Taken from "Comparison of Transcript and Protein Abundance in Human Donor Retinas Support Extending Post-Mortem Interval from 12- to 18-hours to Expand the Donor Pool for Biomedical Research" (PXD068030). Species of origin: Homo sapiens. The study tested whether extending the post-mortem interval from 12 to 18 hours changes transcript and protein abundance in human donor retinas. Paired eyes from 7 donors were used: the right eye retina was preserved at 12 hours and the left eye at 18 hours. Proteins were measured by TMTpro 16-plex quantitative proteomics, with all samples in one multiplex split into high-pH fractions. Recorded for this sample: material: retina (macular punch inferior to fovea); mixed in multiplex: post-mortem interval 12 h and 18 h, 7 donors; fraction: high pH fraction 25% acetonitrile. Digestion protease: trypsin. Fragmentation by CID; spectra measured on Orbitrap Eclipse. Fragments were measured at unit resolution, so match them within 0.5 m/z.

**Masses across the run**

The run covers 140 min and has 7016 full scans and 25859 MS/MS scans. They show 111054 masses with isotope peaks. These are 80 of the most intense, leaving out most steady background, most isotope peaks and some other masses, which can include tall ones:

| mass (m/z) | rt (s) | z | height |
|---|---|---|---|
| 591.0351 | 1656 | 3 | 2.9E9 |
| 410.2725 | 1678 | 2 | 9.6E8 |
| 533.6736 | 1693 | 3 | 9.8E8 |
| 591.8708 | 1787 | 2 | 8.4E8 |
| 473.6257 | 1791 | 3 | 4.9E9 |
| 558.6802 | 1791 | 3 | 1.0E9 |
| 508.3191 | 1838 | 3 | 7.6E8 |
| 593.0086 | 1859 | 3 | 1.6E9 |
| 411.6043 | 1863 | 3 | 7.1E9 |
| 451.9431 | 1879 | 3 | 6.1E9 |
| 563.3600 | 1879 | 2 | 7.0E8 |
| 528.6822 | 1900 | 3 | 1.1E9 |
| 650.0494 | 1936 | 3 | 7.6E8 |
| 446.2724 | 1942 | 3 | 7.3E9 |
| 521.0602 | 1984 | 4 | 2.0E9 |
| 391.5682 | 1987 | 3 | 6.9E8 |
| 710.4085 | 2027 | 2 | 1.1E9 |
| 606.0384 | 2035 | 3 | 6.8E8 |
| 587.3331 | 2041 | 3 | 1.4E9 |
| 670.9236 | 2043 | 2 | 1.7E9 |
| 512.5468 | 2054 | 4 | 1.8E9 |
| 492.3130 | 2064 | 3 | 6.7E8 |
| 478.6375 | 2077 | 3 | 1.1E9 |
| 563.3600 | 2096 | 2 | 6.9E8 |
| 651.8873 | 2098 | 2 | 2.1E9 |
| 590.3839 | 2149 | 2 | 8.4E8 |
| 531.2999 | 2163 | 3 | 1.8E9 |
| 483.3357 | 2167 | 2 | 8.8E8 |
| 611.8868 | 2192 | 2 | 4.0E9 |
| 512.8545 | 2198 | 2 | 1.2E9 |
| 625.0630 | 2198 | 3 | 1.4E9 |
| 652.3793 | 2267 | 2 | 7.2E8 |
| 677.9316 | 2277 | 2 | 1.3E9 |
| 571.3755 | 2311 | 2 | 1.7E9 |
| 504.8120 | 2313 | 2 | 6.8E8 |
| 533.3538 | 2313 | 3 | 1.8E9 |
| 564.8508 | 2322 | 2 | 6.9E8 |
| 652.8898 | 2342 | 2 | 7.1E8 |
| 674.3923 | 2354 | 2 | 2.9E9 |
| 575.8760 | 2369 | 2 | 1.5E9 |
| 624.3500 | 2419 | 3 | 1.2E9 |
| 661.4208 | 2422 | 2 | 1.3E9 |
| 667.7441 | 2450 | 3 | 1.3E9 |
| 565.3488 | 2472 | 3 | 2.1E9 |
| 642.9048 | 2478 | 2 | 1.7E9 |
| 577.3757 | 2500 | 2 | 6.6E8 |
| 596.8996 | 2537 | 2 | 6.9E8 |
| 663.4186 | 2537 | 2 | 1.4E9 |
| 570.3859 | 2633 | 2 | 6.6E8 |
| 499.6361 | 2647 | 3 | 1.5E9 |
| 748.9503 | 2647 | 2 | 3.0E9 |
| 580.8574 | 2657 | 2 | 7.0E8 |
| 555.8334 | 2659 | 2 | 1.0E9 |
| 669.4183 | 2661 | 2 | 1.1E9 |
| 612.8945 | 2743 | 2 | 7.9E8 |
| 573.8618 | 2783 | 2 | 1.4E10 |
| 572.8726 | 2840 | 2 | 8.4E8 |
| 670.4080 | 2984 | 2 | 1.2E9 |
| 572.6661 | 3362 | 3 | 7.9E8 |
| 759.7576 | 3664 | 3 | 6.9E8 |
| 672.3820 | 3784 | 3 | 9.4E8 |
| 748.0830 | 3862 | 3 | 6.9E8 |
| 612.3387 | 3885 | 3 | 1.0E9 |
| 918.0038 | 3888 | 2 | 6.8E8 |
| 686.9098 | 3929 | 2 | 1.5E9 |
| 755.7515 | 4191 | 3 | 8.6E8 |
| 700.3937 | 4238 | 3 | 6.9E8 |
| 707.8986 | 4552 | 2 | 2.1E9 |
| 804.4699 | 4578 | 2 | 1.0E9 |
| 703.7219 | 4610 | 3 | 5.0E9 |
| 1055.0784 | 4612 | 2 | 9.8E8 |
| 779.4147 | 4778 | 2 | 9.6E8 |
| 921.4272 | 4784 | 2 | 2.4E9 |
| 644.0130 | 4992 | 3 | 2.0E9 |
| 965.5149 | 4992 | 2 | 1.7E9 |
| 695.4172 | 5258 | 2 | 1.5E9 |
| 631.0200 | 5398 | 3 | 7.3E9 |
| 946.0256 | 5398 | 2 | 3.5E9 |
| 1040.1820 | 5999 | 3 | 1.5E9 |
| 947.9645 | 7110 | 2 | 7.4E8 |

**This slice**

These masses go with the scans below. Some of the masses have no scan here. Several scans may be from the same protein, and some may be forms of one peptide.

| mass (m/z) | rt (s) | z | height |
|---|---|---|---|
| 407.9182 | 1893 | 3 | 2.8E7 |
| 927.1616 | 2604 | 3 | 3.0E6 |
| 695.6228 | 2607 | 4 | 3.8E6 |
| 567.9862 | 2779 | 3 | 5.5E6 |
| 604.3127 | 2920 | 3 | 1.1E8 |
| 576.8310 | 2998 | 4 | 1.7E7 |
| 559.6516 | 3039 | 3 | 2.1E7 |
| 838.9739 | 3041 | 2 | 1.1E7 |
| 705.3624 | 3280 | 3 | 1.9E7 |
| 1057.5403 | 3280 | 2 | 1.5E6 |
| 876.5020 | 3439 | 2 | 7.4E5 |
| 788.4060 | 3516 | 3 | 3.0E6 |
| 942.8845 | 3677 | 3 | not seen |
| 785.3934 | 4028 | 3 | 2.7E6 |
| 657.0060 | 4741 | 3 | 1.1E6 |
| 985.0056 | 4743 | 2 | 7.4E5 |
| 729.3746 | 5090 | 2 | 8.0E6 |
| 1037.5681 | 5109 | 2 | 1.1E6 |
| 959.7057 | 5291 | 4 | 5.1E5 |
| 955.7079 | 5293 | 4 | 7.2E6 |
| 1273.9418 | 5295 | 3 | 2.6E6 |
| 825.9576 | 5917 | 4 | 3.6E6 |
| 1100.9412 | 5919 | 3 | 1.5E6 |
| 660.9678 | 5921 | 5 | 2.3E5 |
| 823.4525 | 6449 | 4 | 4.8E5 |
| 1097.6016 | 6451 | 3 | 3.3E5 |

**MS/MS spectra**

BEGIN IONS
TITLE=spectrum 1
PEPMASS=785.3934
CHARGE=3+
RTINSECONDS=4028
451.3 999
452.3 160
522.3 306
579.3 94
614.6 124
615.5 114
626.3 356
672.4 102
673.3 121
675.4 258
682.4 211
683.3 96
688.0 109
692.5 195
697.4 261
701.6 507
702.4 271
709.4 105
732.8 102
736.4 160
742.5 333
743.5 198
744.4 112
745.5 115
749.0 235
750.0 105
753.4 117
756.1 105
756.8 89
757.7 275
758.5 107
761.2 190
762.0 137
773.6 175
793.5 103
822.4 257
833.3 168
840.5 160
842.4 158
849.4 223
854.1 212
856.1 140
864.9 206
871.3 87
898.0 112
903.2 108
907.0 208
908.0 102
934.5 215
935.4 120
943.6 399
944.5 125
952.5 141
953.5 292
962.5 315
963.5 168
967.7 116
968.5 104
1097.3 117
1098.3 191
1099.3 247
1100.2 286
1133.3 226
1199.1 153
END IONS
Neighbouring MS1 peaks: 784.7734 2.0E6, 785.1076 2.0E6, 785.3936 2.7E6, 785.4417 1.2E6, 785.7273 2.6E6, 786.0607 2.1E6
ID: [TMTpro]-GC[Carbamidomethyl]ITIIGGGDTATC[Trioxidation]C[Carbamidomethyl]AK[TMTpro]
Probability correct: 0.90
Not ruled out: nothing close
Protein: Phosphoglycerate kinase 1 (PGK1, P00558)
Peak labels: 451.3 (y1), 452.3 (y1 isotope), 522.3 (y2), 675.4 (b11++), 682.4 (y3), 683.3 (y3 isotope), 736.4 (b4), 753.4 (y12++), 833.3 (y4), 849.4 (b5), 934.5 (y5), 935.4 (y5 isotope), 943.6 (b16-H2O++), 952.5 (b16++), 962.5 (b6), 963.5 (b6 isotope)

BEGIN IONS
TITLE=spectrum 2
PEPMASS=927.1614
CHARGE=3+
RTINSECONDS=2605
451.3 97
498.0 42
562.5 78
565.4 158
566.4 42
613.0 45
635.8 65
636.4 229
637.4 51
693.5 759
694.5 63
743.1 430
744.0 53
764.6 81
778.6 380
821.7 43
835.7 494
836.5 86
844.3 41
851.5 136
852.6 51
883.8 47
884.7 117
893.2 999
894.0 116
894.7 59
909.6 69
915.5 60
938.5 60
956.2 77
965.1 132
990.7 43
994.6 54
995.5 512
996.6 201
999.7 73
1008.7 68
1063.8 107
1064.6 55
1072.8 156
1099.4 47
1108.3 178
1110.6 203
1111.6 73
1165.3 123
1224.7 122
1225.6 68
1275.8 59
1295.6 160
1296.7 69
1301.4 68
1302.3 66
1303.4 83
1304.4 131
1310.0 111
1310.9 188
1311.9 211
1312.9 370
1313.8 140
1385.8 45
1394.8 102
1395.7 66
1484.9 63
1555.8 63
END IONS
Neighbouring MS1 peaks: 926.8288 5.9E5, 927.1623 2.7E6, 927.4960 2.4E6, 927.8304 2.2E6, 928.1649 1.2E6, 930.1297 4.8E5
ID: [TMTpro]-K[TMTpro]QEEFDVANN[Deamidated]GSSQANK[TMTpro]
Probability correct: 0.95
Not ruled out: nothing close
Protein: Tripeptidyl-peptidase 2 (TPP2, P29144)
Peak labels: 451.3 (y1), 498.0 (b3++), 562.5 (b4++), 565.4 (y2), 566.4 (y2 isotope), 613.0 (y9++), 635.8 (b5++), 636.4 (y3), 637.4 (y3 isotope), 693.5 (b6++), 743.1 (b7++), 764.6 (y4), 778.6 (b8++), 835.7 (b9++), 851.5 (y5), 852.6 (y5 isotope), 893.2 (b10++), 938.5 (y6), 956.2 (b12-H2O++), 965.1 (b12++), 994.6 (b3), 995.5 (y7), 996.6 (y7 isotope), 999.7 (b13-H2O++), 1008.7 (b13++), 1063.8 (b14-H2O++), 1072.8 (b14++), 1108.3 (b15++), 1110.6 (y8), 1111.6 (y8 isotope), 1165.3 (b16++), 1224.7 (y9), 1225.6 (y9 isotope), 1295.6 (y10), 1296.7 (y10 isotope), 1385.8 (b6), 1394.8 (y11), 1395.7 (y11 isotope), 1484.9 (b7), 1555.8 (b8)

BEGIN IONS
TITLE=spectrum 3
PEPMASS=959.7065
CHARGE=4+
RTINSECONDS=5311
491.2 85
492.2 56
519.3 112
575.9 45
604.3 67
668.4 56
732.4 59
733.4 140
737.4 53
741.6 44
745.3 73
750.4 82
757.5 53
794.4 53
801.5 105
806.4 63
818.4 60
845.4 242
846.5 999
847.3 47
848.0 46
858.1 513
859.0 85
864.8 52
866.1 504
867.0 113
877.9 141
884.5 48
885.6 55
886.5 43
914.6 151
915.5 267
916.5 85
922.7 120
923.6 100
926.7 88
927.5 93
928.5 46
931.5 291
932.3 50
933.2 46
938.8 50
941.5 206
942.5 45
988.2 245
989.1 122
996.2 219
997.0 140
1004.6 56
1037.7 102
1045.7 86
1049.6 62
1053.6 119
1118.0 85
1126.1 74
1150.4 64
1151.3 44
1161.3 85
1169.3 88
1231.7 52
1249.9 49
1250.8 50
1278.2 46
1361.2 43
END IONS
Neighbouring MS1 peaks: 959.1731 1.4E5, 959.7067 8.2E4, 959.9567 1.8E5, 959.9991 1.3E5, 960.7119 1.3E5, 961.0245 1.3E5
ID: [TMTpro]-VDSDDQWGEYSC[Carbamidomethyl]VFLPEPM[Oxidation]GTANIQLHGPPR
Probability correct: 0.90
Not ruled out: nothing close
Protein: Basigin (BSG, P35613)
Peak labels: 491.2 (a2), 519.3 (b2), 818.4 (b5-H2O), 866.1 (y16++), 922.7 (y17++), 996.2 (y18++), 1045.7 (y19++), 1053.6 (b15++), 1150.4 (b7), 1151.3 (b7 isotope), 1169.3 (y21++), 1250.8 (y22++)

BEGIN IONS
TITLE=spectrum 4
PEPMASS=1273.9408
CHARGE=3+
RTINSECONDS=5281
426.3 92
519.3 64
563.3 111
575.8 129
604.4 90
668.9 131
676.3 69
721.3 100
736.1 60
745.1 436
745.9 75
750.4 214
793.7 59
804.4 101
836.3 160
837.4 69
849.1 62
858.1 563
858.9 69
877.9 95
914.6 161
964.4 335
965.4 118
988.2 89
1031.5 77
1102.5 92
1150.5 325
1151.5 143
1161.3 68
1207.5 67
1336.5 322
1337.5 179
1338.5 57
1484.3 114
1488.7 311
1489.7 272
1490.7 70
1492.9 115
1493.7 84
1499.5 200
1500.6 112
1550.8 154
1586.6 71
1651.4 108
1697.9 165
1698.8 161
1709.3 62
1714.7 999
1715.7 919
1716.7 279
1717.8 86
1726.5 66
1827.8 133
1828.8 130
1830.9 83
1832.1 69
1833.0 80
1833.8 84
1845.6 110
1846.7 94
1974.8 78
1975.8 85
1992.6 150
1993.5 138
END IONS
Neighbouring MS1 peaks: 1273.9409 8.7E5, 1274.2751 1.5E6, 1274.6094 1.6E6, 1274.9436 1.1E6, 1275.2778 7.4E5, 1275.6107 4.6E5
Relative to scan 3, the neutral mass is about 16.00 Da lighter. Recurring here: that scan's b2 and b7. Shifted by that mass, divided by the ion's charge: scan 3's y16++ to 858.1, y17++ to 914.6, y18++ to 988.2, y21++ to 1161.3.
ID: [TMTpro]-VDSDDQWGEYSC[Carbamidomethyl]VFLPEPMGTANIQLHGPPR
Probability correct: 0.99
Not ruled out: nothing close
Protein: Basigin (BSG, P35613)
Peak labels: 426.3 (y4), 519.3 (b2), 563.3 (y5), 575.8 (b7++), 668.9 (b9++), 676.3 (y6), 721.3 (b4), 745.1 (y14++), 750.4 (b10++), 793.7 (b11++), 804.4 (y7), 836.3 (b5), 837.4 (b5 isotope), 858.1 (y16++), 914.6 (y17++), 964.4 (b6), 965.4 (b6 isotope), 988.2 (y18++), 1031.5 (y9), 1102.5 (y10), 1150.5 (b7), 1151.5 (b7 isotope), 1161.3 (y21++), 1207.5 (b8), 1336.5 (b9), 1337.5 (b9 isotope), 1488.7 (y14), 1489.7 (y14 isotope), 1492.9 (y26++), 1499.5 (b10), 1500.6 (b10 isotope), 1586.6 (b11), 1651.4 (y29++), 1697.9 (b27++), 1709.3 (y30++), 1714.7 (y16), 1715.7 (y16 isotope), 1726.5 (b28++), 1827.8 (y17 or b13-H2O), 1845.6 (b13), 1846.7 (b13 isotope)

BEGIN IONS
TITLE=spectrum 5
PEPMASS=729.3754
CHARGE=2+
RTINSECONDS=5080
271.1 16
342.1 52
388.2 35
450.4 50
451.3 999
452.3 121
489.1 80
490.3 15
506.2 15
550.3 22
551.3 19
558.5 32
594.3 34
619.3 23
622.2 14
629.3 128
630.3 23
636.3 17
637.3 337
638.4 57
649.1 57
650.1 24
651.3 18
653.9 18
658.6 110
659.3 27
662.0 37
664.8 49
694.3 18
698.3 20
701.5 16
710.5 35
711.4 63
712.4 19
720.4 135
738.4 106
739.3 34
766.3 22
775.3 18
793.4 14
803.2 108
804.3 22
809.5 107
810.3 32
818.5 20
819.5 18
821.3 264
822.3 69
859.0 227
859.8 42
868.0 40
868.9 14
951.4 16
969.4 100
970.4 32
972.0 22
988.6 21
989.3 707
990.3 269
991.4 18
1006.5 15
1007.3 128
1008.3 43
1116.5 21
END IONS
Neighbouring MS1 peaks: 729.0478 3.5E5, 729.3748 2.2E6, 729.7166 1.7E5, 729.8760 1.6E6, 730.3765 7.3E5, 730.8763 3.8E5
ID: [Acetyl]-VEAFC[Carbamidomethyl]ATWK[TMTpro]
Probability correct: 0.99
Not ruled out: nothing close
Protein: Fatty acid-binding protein, brain (FABP7, O15540)
Peak labels: 342.1 (b3), 451.3 (y1), 452.3 (y1 isotope), 489.1 (b4), 490.3 (b4 isotope), 594.3 (y7++), 619.3 (y2-H2O), 637.3 (y2), 638.4 (y2 isotope), 649.1 (b5), 650.1 (b5 isotope), 658.6 (y8++), 738.4 (y3), 739.3 (y3 isotope), 803.2 (b7-H2O), 804.3 (b7-H2O isotope), 809.5 (y4), 810.3 (y4 isotope), 821.3 (b7), 822.3 (b7 isotope), 969.4 (y5), 970.4 (y5 isotope), 989.3 (b8-H2O), 990.3 (b8-H2O isotope), 1007.3 (b8), 1008.3 (b8 isotope), 1116.5 (y6)

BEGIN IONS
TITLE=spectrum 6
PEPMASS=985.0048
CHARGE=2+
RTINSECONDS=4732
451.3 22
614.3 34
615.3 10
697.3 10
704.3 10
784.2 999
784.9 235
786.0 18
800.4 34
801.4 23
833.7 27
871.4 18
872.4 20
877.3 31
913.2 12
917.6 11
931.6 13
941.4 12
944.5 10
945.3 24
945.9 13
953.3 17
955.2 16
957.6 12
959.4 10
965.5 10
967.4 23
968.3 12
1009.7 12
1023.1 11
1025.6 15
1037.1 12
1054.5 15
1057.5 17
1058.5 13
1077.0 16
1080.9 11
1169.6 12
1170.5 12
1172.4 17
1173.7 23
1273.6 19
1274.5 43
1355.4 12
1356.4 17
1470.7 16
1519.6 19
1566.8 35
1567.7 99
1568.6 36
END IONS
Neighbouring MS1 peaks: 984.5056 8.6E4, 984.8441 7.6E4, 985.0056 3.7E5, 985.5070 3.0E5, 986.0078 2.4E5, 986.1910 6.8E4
ID: SESVPPVTDWAWYK[TMTpro]
Probability correct: 0.99
Not ruled out: nothing close
Protein: Basigin (BSG, P35613)
Peak labels: 451.3 (y1), 614.3 (y2), 615.3 (y2 isotope), 784.2 (y10++), 800.4 (y3), 801.4 (y3 isotope), 1566.8 (y10)

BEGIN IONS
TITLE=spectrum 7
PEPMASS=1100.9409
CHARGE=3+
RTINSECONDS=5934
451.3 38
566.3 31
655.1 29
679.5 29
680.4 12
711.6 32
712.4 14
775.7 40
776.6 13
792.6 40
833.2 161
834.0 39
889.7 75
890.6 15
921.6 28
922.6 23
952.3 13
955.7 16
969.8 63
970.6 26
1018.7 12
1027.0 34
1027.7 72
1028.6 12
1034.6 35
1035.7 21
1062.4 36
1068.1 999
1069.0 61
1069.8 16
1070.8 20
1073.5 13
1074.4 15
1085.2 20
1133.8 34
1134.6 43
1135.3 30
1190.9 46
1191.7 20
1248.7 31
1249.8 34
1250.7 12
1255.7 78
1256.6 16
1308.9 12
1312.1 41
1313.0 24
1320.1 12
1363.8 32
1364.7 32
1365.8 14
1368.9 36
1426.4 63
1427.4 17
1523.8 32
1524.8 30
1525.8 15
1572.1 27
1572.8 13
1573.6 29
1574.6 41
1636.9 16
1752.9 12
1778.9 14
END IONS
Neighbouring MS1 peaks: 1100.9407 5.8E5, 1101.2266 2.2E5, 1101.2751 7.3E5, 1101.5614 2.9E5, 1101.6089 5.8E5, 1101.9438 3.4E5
ID: [TMTpro]-EK[TMTpro]IEAELQDIC[Carbamidomethyl]N[Deamidated]DVLELLDK[TMTpro]
Probability correct: 0.95
Not ruled out: nothing close
Protein: 14-3-3 protein beta/alpha (YWHAB, P31946)
Peak labels: 451.3 (y1), 566.3 (y2), 655.1 (b6++), 679.5 (y3), 680.4 (y3 isotope), 711.6 (b7++), 792.6 (y4), 833.2 (b9++), 889.7 (b10++), 921.6 (y5), 969.8 (b11++), 1027.0 (b12++), 1034.6 (y6), 1035.7 (y6 isotope), 1133.8 (y7), 1190.9 (b15++), 1248.7 (y8), 1363.8 (y9), 1364.7 (y9 isotope), 1523.8 (y10), 1524.8 (y10 isotope), 1636.9 (y11)

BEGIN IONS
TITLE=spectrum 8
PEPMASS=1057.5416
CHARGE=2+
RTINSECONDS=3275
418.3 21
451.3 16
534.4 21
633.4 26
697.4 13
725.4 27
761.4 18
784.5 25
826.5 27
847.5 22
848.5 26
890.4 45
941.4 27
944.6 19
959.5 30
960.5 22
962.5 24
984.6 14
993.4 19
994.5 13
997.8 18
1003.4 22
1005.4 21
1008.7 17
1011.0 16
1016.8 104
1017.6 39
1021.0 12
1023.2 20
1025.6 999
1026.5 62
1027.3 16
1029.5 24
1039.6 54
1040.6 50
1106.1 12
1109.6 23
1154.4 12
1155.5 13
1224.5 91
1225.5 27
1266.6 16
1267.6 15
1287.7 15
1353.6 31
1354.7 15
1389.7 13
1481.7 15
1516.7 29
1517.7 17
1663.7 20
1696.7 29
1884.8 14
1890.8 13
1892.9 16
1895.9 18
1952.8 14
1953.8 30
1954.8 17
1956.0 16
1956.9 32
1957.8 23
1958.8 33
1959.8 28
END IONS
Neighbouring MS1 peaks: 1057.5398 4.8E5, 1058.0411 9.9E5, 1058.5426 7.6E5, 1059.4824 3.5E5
ID: [TMTpro]-LTNSQNFDEYM[Oxidation]K[TMTpro]
Probability correct: 0.90
Not ruled out: nothing close
Protein: Fatty acid-binding protein, brain (FABP7, O15540)
Peak labels: 418.3 (b1), 451.3 (y1), 633.4 (b3), 761.4 (y3), 848.5 (b5), 890.4 (y4), 962.5 (b6), 1005.4 (y5), 1109.6 (b7), 1224.5 (b8), 1225.5 (b8 isotope), 1353.6 (b9), 1354.7 (b9 isotope), 1516.7 (b10), 1517.7 (b10 isotope), 1663.7 (b11), 1696.7 (y11)

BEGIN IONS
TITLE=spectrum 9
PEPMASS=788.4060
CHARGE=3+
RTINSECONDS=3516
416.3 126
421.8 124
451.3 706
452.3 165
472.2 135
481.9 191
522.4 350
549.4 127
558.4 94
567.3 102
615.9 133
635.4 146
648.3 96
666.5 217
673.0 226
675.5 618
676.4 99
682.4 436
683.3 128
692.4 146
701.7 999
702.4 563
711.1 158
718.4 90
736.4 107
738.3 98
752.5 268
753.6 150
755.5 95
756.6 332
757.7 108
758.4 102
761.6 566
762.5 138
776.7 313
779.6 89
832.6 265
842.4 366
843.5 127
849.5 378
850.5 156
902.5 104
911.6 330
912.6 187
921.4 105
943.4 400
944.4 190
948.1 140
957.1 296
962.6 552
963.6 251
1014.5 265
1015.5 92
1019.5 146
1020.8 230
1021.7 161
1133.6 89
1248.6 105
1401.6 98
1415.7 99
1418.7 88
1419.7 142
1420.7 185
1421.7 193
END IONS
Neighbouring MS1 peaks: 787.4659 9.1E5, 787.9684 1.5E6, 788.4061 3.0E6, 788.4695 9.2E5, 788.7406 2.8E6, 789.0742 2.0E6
Against scan 1, this peptide measures about 9.04 Da heavier. Recurring here: scan 1's b4, b5, b6, b11++, y1, y2 and y3. Shifted by that mass, divided by the ion's charge: scan 1's b16++ to 957.1, y4 to 842.4, y5 to 943.4.
ID: [TMTpro]-GC[Carbamidomethyl]ITIIGGGDTATC[Carbamidomethyl]C[Carbamidomethyl]AK[TMTpro]
Probability correct: 0.99
Not ruled out: nothing close
Protein: Phosphoglycerate kinase 1 (PGK1, P00558)
Peak labels: 421.8 (y4++), 451.3 (y1), 452.3 (y1 isotope), 472.2 (y5++), 522.4 (y2), 558.4 (y7++ or b9-H2O++), 567.3 (b9++), 615.9 (y8++ or b10-H2O++), 635.4 (b3 or y9-H2O++), 666.5 (b11-H2O++), 673.0 (y10++), 675.5 (b11++), 682.4 (y3), 683.3 (y3 isotope), 692.4 (y11-H2O++), 701.7 (y11++), 711.1 (b12++), 718.4 (b4-H2O), 736.4 (b4), 752.5 (b13-H2O++), 761.6 (b13++), 832.6 (b14-H2O++), 842.4 (y4), 843.5 (y4 isotope), 849.5 (b5), 850.5 (b5 isotope), 921.4 (b15++ or y15++), 943.4 (y5), 944.4 (y5 isotope), 948.1 (b16-H2O++), 957.1 (b16++), 962.6 (b6), 963.6 (b6 isotope), 1014.5 (y6), 1015.5 (y6 isotope), 1019.5 (b7), 1133.6 (b9), 1248.6 (b10), 1401.6 (y11), 1420.7 (b12), 1421.7 (b12 isotope)

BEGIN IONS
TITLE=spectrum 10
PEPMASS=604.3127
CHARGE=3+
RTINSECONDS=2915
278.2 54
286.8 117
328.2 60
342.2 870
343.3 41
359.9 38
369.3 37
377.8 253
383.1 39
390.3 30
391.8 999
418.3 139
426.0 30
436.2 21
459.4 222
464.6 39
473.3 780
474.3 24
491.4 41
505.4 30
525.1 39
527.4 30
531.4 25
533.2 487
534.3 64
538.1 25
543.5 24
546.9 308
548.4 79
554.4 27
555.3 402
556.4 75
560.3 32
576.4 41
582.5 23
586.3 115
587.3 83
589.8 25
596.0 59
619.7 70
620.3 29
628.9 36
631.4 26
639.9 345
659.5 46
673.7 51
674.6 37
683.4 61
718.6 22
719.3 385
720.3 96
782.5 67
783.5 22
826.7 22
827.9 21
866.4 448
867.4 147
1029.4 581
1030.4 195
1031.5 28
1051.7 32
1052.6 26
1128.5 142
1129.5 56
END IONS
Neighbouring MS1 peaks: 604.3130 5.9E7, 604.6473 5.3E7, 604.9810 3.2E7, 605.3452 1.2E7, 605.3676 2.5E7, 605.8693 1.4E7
ID: [TMTpro]-LHQVYFDAPTC[Carbamidomethyl]R
Probability correct: 0.99
Not ruled out: nothing close
Protein: Synaptophysin (SYP, P08247)
Peak labels: 278.2 (b2++), 342.2 (b3++), 390.3 (a1), 391.8 (b4++), 418.3 (b1), 436.2 (y3), 473.3 (b5++), 527.4 (a2), 533.2 (y4), 534.3 (y4 isotope), 546.9 (b6++), 555.3 (b2), 556.4 (b2 isotope), 586.3 (y5-H2O), 628.9 (y10++), 639.9 (b8++), 683.4 (b3), 719.3 (y6), 720.3 (y6 isotope), 782.5 (b4), 783.5 (b4 isotope), 866.4 (y7), 867.4 (y7 isotope), 1029.4 (y8), 1030.4 (y8 isotope), 1128.5 (y9), 1129.5 (y9 isotope)

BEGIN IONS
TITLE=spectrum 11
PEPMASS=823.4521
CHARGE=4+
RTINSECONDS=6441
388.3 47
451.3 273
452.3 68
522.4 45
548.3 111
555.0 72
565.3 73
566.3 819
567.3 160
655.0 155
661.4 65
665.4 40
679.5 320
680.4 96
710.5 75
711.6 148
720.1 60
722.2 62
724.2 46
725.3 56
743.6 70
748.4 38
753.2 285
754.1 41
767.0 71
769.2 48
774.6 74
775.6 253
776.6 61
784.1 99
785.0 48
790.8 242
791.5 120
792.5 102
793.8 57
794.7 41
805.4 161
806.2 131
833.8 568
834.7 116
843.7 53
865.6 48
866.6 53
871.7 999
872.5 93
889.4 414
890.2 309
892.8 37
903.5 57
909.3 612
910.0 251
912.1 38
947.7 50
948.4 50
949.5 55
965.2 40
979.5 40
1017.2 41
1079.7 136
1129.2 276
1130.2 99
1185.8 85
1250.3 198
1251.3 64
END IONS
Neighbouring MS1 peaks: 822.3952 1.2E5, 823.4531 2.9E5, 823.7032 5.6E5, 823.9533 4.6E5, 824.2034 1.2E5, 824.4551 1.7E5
Relative to scan 7, this peptide measures about 10.02 Da lighter. Recurring here: scan 7's b6++, b7++, b10++, y1, y2 and y3. Moved by the same mass, divided by the ion's charge: scan 7's b11++ to 965.2, b15++ to 1185.8.
ID: [TMTpro]-EK[TMTpro]IEAELQDIC[Trioxidation]NDVLELLDK[TMTpro]
Probability correct: 0.85
Not ruled out: nothing close
Protein: 14-3-3 protein beta/alpha (YWHAB, P31946)
Peak labels: 451.3 (y1), 452.3 (y1 isotope), 548.3 (y2-H2O), 555.0 (b4++), 566.3 (y2), 567.3 (y2 isotope), 655.0 (b6++), 661.4 (y3-H2O), 679.5 (y3), 680.4 (y3 isotope), 711.6 (b7++), 775.6 (b8++ or y4-NH3), 866.6 (b2), 871.7 (y12++), 889.4 (b10++), 903.5 (y5-H2O), 965.2 (b11++), 979.5 (b3), 1079.7 (b13++), 1129.2 (b14++), 1185.8 (b15++), 1250.3 (b16++)

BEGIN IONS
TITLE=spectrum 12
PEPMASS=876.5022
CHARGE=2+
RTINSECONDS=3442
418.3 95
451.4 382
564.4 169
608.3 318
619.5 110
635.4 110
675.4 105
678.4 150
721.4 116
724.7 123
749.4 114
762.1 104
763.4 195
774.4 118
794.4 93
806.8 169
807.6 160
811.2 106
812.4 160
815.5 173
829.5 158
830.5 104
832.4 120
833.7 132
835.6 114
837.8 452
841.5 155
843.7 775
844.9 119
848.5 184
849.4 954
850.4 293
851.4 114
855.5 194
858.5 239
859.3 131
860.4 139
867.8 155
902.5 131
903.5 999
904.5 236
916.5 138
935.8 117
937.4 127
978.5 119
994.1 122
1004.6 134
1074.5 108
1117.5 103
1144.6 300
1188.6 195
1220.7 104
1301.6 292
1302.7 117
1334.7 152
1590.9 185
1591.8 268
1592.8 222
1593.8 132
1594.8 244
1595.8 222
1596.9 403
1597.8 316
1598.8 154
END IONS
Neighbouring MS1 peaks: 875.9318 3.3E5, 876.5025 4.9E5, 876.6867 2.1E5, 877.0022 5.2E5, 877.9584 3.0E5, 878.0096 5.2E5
ID: [TMTpro]-GMDLQPGNALK[TMTpro]
Probability correct: 0.99
Not ruled out: nothing close
Protein: Leucine-rich repeat-containing protein 47 (LRRC47, Q8N1G4)
Peak labels: 451.4 (y1), 564.4 (y2), 608.3 (b3), 635.4 (y3), 721.4 (b4), 749.4 (y4), 832.4 (b5-NH3), 849.4 (b5), 850.4 (b5 isotope), 867.8 (prec-H2O++), 903.5 (y6), 904.5 (y6 isotope), 1117.5 (b8), 1144.6 (y8), 1188.6 (b9), 1301.6 (b10), 1302.7 (b10 isotope)

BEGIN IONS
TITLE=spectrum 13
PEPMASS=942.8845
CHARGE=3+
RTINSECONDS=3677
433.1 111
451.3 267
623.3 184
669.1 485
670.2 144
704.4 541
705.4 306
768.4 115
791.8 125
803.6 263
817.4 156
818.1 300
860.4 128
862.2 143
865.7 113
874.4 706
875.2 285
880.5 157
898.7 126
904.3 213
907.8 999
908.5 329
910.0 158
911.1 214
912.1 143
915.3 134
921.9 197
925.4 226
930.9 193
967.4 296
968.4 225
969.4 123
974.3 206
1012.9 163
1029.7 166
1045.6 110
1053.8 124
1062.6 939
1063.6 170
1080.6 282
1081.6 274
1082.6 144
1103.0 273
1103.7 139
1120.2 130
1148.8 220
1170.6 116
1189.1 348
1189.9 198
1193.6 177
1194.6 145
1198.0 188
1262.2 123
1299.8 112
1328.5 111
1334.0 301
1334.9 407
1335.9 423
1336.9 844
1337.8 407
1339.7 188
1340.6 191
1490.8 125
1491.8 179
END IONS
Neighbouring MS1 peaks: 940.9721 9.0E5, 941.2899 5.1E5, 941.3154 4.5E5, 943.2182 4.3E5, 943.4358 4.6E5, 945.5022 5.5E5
ID: [TMTpro]-QVGN[Deamidated]VTK[TMTpro]PTVIISQEGDK[TMTpro]
Probability correct: 0.95
Not ruled out: nothing close
Protein: Fatty acid-binding protein, brain (FABP7, O15540)
Peak labels: 451.3 (y1), 623.3 (y3), 669.1 (b7++), 704.4 (b4), 705.4 (b4 isotope), 768.4 (b9++), 817.4 (b10++), 874.4 (b11++), 880.5 (y5), 930.9 (b12++), 967.4 (y6), 968.4 (y6 isotope), 974.3 (b13++), 1012.9 (y13++), 1062.6 (y14++), 1080.6 (y7), 1103.0 (b15++), 1189.1 (b17++), 1193.6 (y8), 1194.6 (y8 isotope), 1198.0 (y17++), 1336.9 (b7), 1337.8 (b7 isotope), 1490.8 (y11)

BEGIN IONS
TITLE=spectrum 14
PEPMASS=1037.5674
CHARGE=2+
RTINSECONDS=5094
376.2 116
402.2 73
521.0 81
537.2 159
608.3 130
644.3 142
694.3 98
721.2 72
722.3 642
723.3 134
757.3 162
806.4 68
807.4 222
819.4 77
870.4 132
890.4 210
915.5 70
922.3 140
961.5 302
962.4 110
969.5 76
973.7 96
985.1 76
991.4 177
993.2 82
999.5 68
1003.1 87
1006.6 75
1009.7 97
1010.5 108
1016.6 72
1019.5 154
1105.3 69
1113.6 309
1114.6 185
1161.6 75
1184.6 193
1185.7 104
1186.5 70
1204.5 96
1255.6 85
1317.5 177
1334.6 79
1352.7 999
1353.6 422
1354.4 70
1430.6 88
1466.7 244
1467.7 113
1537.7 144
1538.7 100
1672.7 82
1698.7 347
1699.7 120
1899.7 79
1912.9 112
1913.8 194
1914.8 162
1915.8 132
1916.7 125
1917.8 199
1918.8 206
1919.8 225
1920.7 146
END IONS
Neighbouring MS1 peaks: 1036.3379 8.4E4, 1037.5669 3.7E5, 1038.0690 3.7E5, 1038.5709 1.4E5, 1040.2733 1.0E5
ID: [TMTpro]-AC[Carbamidomethyl]AN[Deamidated]PAAGSVILLENLR
Probability correct: 0.90
Not ruled out: nothing close
Protein: Phosphoglycerate kinase 1 (PGK1, P00558)
Peak labels: 376.2 (b1), 402.2 (y3), 644.3 (y5), 694.3 (a4), 722.3 (b4), 723.3 (b4 isotope), 757.3 (y6), 819.4 (b5), 870.4 (y7), 890.4 (b6), 961.5 (b7), 962.4 (b7 isotope), 969.5 (y8), 1105.3 (b9), 1113.6 (y10), 1114.6 (y10 isotope), 1184.6 (y11), 1185.7 (y11 isotope), 1204.5 (b10), 1255.6 (y12), 1317.5 (b11), 1334.6 (y13-H2O), 1352.7 (y13), 1353.6 (y13 isotope), 1430.6 (b12), 1467.7 (y14), 1538.7 (y15), 1698.7 (y16), 1699.7 (y16 isotope)

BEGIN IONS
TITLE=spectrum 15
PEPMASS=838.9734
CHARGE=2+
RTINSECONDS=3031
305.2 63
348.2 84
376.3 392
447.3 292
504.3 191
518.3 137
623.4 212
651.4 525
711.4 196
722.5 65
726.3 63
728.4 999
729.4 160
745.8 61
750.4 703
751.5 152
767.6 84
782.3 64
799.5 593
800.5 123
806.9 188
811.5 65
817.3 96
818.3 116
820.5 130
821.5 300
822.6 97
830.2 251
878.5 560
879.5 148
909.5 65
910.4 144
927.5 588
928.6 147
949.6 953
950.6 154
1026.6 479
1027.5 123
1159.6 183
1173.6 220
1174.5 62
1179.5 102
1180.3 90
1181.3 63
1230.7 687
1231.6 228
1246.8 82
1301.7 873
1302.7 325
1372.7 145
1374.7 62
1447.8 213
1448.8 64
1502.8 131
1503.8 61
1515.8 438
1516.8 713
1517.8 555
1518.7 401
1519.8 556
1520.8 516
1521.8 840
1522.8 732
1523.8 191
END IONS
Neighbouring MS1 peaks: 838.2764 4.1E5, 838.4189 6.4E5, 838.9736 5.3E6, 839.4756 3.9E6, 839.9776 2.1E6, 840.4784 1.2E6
ID: [TMTpro]-AAGFVQAPLSQQR
Probability correct: 0.99
Not ruled out: nothing close
Protein: Basigin (BSG, P35613)
Peak labels: 348.2 (a1), 376.3 (b1), 447.3 (b2), 504.3 (b3), 518.3 (y4), 623.4 (a4), 651.4 (b4), 711.4 (y6-NH3), 722.5 (a5), 728.4 (y6), 729.4 (y6 isotope), 750.4 (b5), 751.5 (b5 isotope), 782.3 (y7-NH3), 799.5 (y7), 800.5 (y7 isotope), 830.2 (prec-H2O++), 878.5 (b6), 879.5 (b6 isotope), 909.5 (y8-H2O), 910.4 (y8-NH3), 927.5 (y8), 928.6 (y8 isotope), 949.6 (b7), 950.6 (b7 isotope), 1026.6 (y9), 1027.5 (y9 isotope), 1159.6 (b9), 1173.6 (y10), 1174.5 (y10 isotope), 1230.7 (y11), 1231.6 (y11 isotope), 1246.8 (b10), 1301.7 (y12), 1302.7 (y12 isotope), 1374.7 (b11), 1502.8 (b12), 1503.8 (b12 isotope)

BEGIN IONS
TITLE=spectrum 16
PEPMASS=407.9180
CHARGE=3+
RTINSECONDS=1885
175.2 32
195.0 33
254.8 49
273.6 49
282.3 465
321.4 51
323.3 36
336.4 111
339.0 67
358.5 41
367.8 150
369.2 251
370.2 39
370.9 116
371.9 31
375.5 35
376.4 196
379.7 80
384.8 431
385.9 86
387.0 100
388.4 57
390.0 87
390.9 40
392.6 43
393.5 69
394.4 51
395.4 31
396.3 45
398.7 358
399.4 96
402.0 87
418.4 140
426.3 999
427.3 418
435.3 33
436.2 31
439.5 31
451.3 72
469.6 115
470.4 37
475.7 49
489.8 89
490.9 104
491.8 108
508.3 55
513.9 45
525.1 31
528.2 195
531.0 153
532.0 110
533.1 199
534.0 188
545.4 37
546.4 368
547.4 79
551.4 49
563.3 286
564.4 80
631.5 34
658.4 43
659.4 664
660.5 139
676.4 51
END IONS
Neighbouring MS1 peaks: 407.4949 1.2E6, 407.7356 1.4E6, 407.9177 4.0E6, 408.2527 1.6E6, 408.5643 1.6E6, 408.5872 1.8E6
Against scan 4, this peptide measures about 2598.07 Da lighter. Recurring here: scan 4's y4, y5 and y6. Moved by the same mass, divided by the ion's charge: scan 4's b27++ to 398.7 (b4++ here).
ID: [TMTpro]-IQLHGPPR
Probability correct: 0.99
Not ruled out: nothing close
Protein: Basigin (BSG, P35613)
Peak labels: 175.2 (y1), 282.3 (y5++), 369.2 (y3), 370.2 (y3 isotope), 390.0 (b4-H2O++), 398.7 (b4++), 402.0 (prec-H2O+++), 418.4 (b1), 426.3 (y4), 546.4 (b2), 547.4 (b2 isotope), 563.3 (y5), 564.4 (y5 isotope), 631.5 (a3), 659.4 (b3), 660.5 (b3 isotope), 676.4 (y6)

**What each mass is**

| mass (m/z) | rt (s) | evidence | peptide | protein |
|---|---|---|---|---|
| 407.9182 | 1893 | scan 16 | [TMTpro]-IQLHGPPR | BSG |
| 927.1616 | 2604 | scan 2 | [TMTpro]-K[TMTpro]QEEFDVANN[Deamidated]GSSQANK[TMTpro] | TPP2 |
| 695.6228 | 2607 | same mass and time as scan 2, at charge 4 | [TMTpro]-K[TMTpro]QEEFDVANN[Deamidated]GSSQANK[TMTpro] | TPP2 |
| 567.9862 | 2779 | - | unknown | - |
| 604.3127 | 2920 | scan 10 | [TMTpro]-LHQVYFDAPTC[Carbamidomethyl]R | SYP |
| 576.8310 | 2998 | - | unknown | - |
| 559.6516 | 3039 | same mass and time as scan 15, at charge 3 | [TMTpro]-AAGFVQAPLSQQR | BSG |
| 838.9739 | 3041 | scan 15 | [TMTpro]-AAGFVQAPLSQQR | BSG |
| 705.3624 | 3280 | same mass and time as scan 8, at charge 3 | [TMTpro]-LTNSQNFDEYM[Oxidation]K[TMTpro] | FABP7 |
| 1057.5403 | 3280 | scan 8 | [TMTpro]-LTNSQNFDEYM[Oxidation]K[TMTpro] | FABP7 |
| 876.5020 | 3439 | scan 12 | [TMTpro]-GMDLQPGNALK[TMTpro] | LRRC47 |
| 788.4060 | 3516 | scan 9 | [TMTpro]-GC[Carbamidomethyl]ITIIGGGDTATC[Carbamidomethyl]C[Carbamidomethyl]AK[TMTpro] | PGK1 |
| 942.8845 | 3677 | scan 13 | [TMTpro]-QVGN[Deamidated]VTK[TMTpro]PTVIISQEGDK[TMTpro] | FABP7 |
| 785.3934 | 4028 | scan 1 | [TMTpro]-GC[Carbamidomethyl]ITIIGGGDTATC[Trioxidation]C[Carbamidomethyl]AK[TMTpro] | PGK1 |
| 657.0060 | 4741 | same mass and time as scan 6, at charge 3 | SESVPPVTDWAWYK[TMTpro] | BSG |
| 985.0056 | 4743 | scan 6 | SESVPPVTDWAWYK[TMTpro] | BSG |
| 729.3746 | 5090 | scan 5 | [Acetyl]-VEAFC[Carbamidomethyl]ATWK[TMTpro] | FABP7 |
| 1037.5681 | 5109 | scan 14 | [TMTpro]-AC[Carbamidomethyl]AN[Deamidated]PAAGSVILLENLR | PGK1 |
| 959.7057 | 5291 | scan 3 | [TMTpro]-VDSDDQWGEYSC[Carbamidomethyl]VFLPEPM[Oxidation]GTANIQLHGPPR | BSG |
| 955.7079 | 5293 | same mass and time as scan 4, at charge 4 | [TMTpro]-VDSDDQWGEYSC[Carbamidomethyl]VFLPEPMGTANIQLHGPPR | BSG |
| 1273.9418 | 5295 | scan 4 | [TMTpro]-VDSDDQWGEYSC[Carbamidomethyl]VFLPEPMGTANIQLHGPPR | BSG |
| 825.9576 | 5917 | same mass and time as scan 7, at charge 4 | [TMTpro]-EK[TMTpro]IEAELQDIC[Carbamidomethyl]N[Deamidated]DVLELLDK[TMTpro] | YWHAB |
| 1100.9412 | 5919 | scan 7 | [TMTpro]-EK[TMTpro]IEAELQDIC[Carbamidomethyl]N[Deamidated]DVLELLDK[TMTpro] | YWHAB |
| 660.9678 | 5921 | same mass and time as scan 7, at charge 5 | [TMTpro]-EK[TMTpro]IEAELQDIC[Carbamidomethyl]N[Deamidated]DVLELLDK[TMTpro] | YWHAB |
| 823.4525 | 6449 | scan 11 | [TMTpro]-EK[TMTpro]IEAELQDIC[Trioxidation]NDVLELLDK[TMTpro] | YWHAB |
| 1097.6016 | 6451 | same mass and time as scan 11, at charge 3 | [TMTpro]-EK[TMTpro]IEAELQDIC[Trioxidation]NDVLELLDK[TMTpro] | YWHAB |

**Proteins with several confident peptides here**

- Scans 1, 9 and 14: 2 peptides of Phosphoglycerate kinase 1 (PGK1, P00558). These scans cover residues 107-123 and 366-382 of its 417 residues.
- Scans 3, 4, 6, 15 and 16: 4 peptides of Basigin (BSG, P35613). These scans cover residues 22-34, 192-222 and 244-257 of its 385 residues.
- Scans 5, 8 and 13: 3 peptides of Fatty acid-binding protein, brain (FABP7, O15540). These scans cover residues 2-22 and 32-49 of its 132 residues.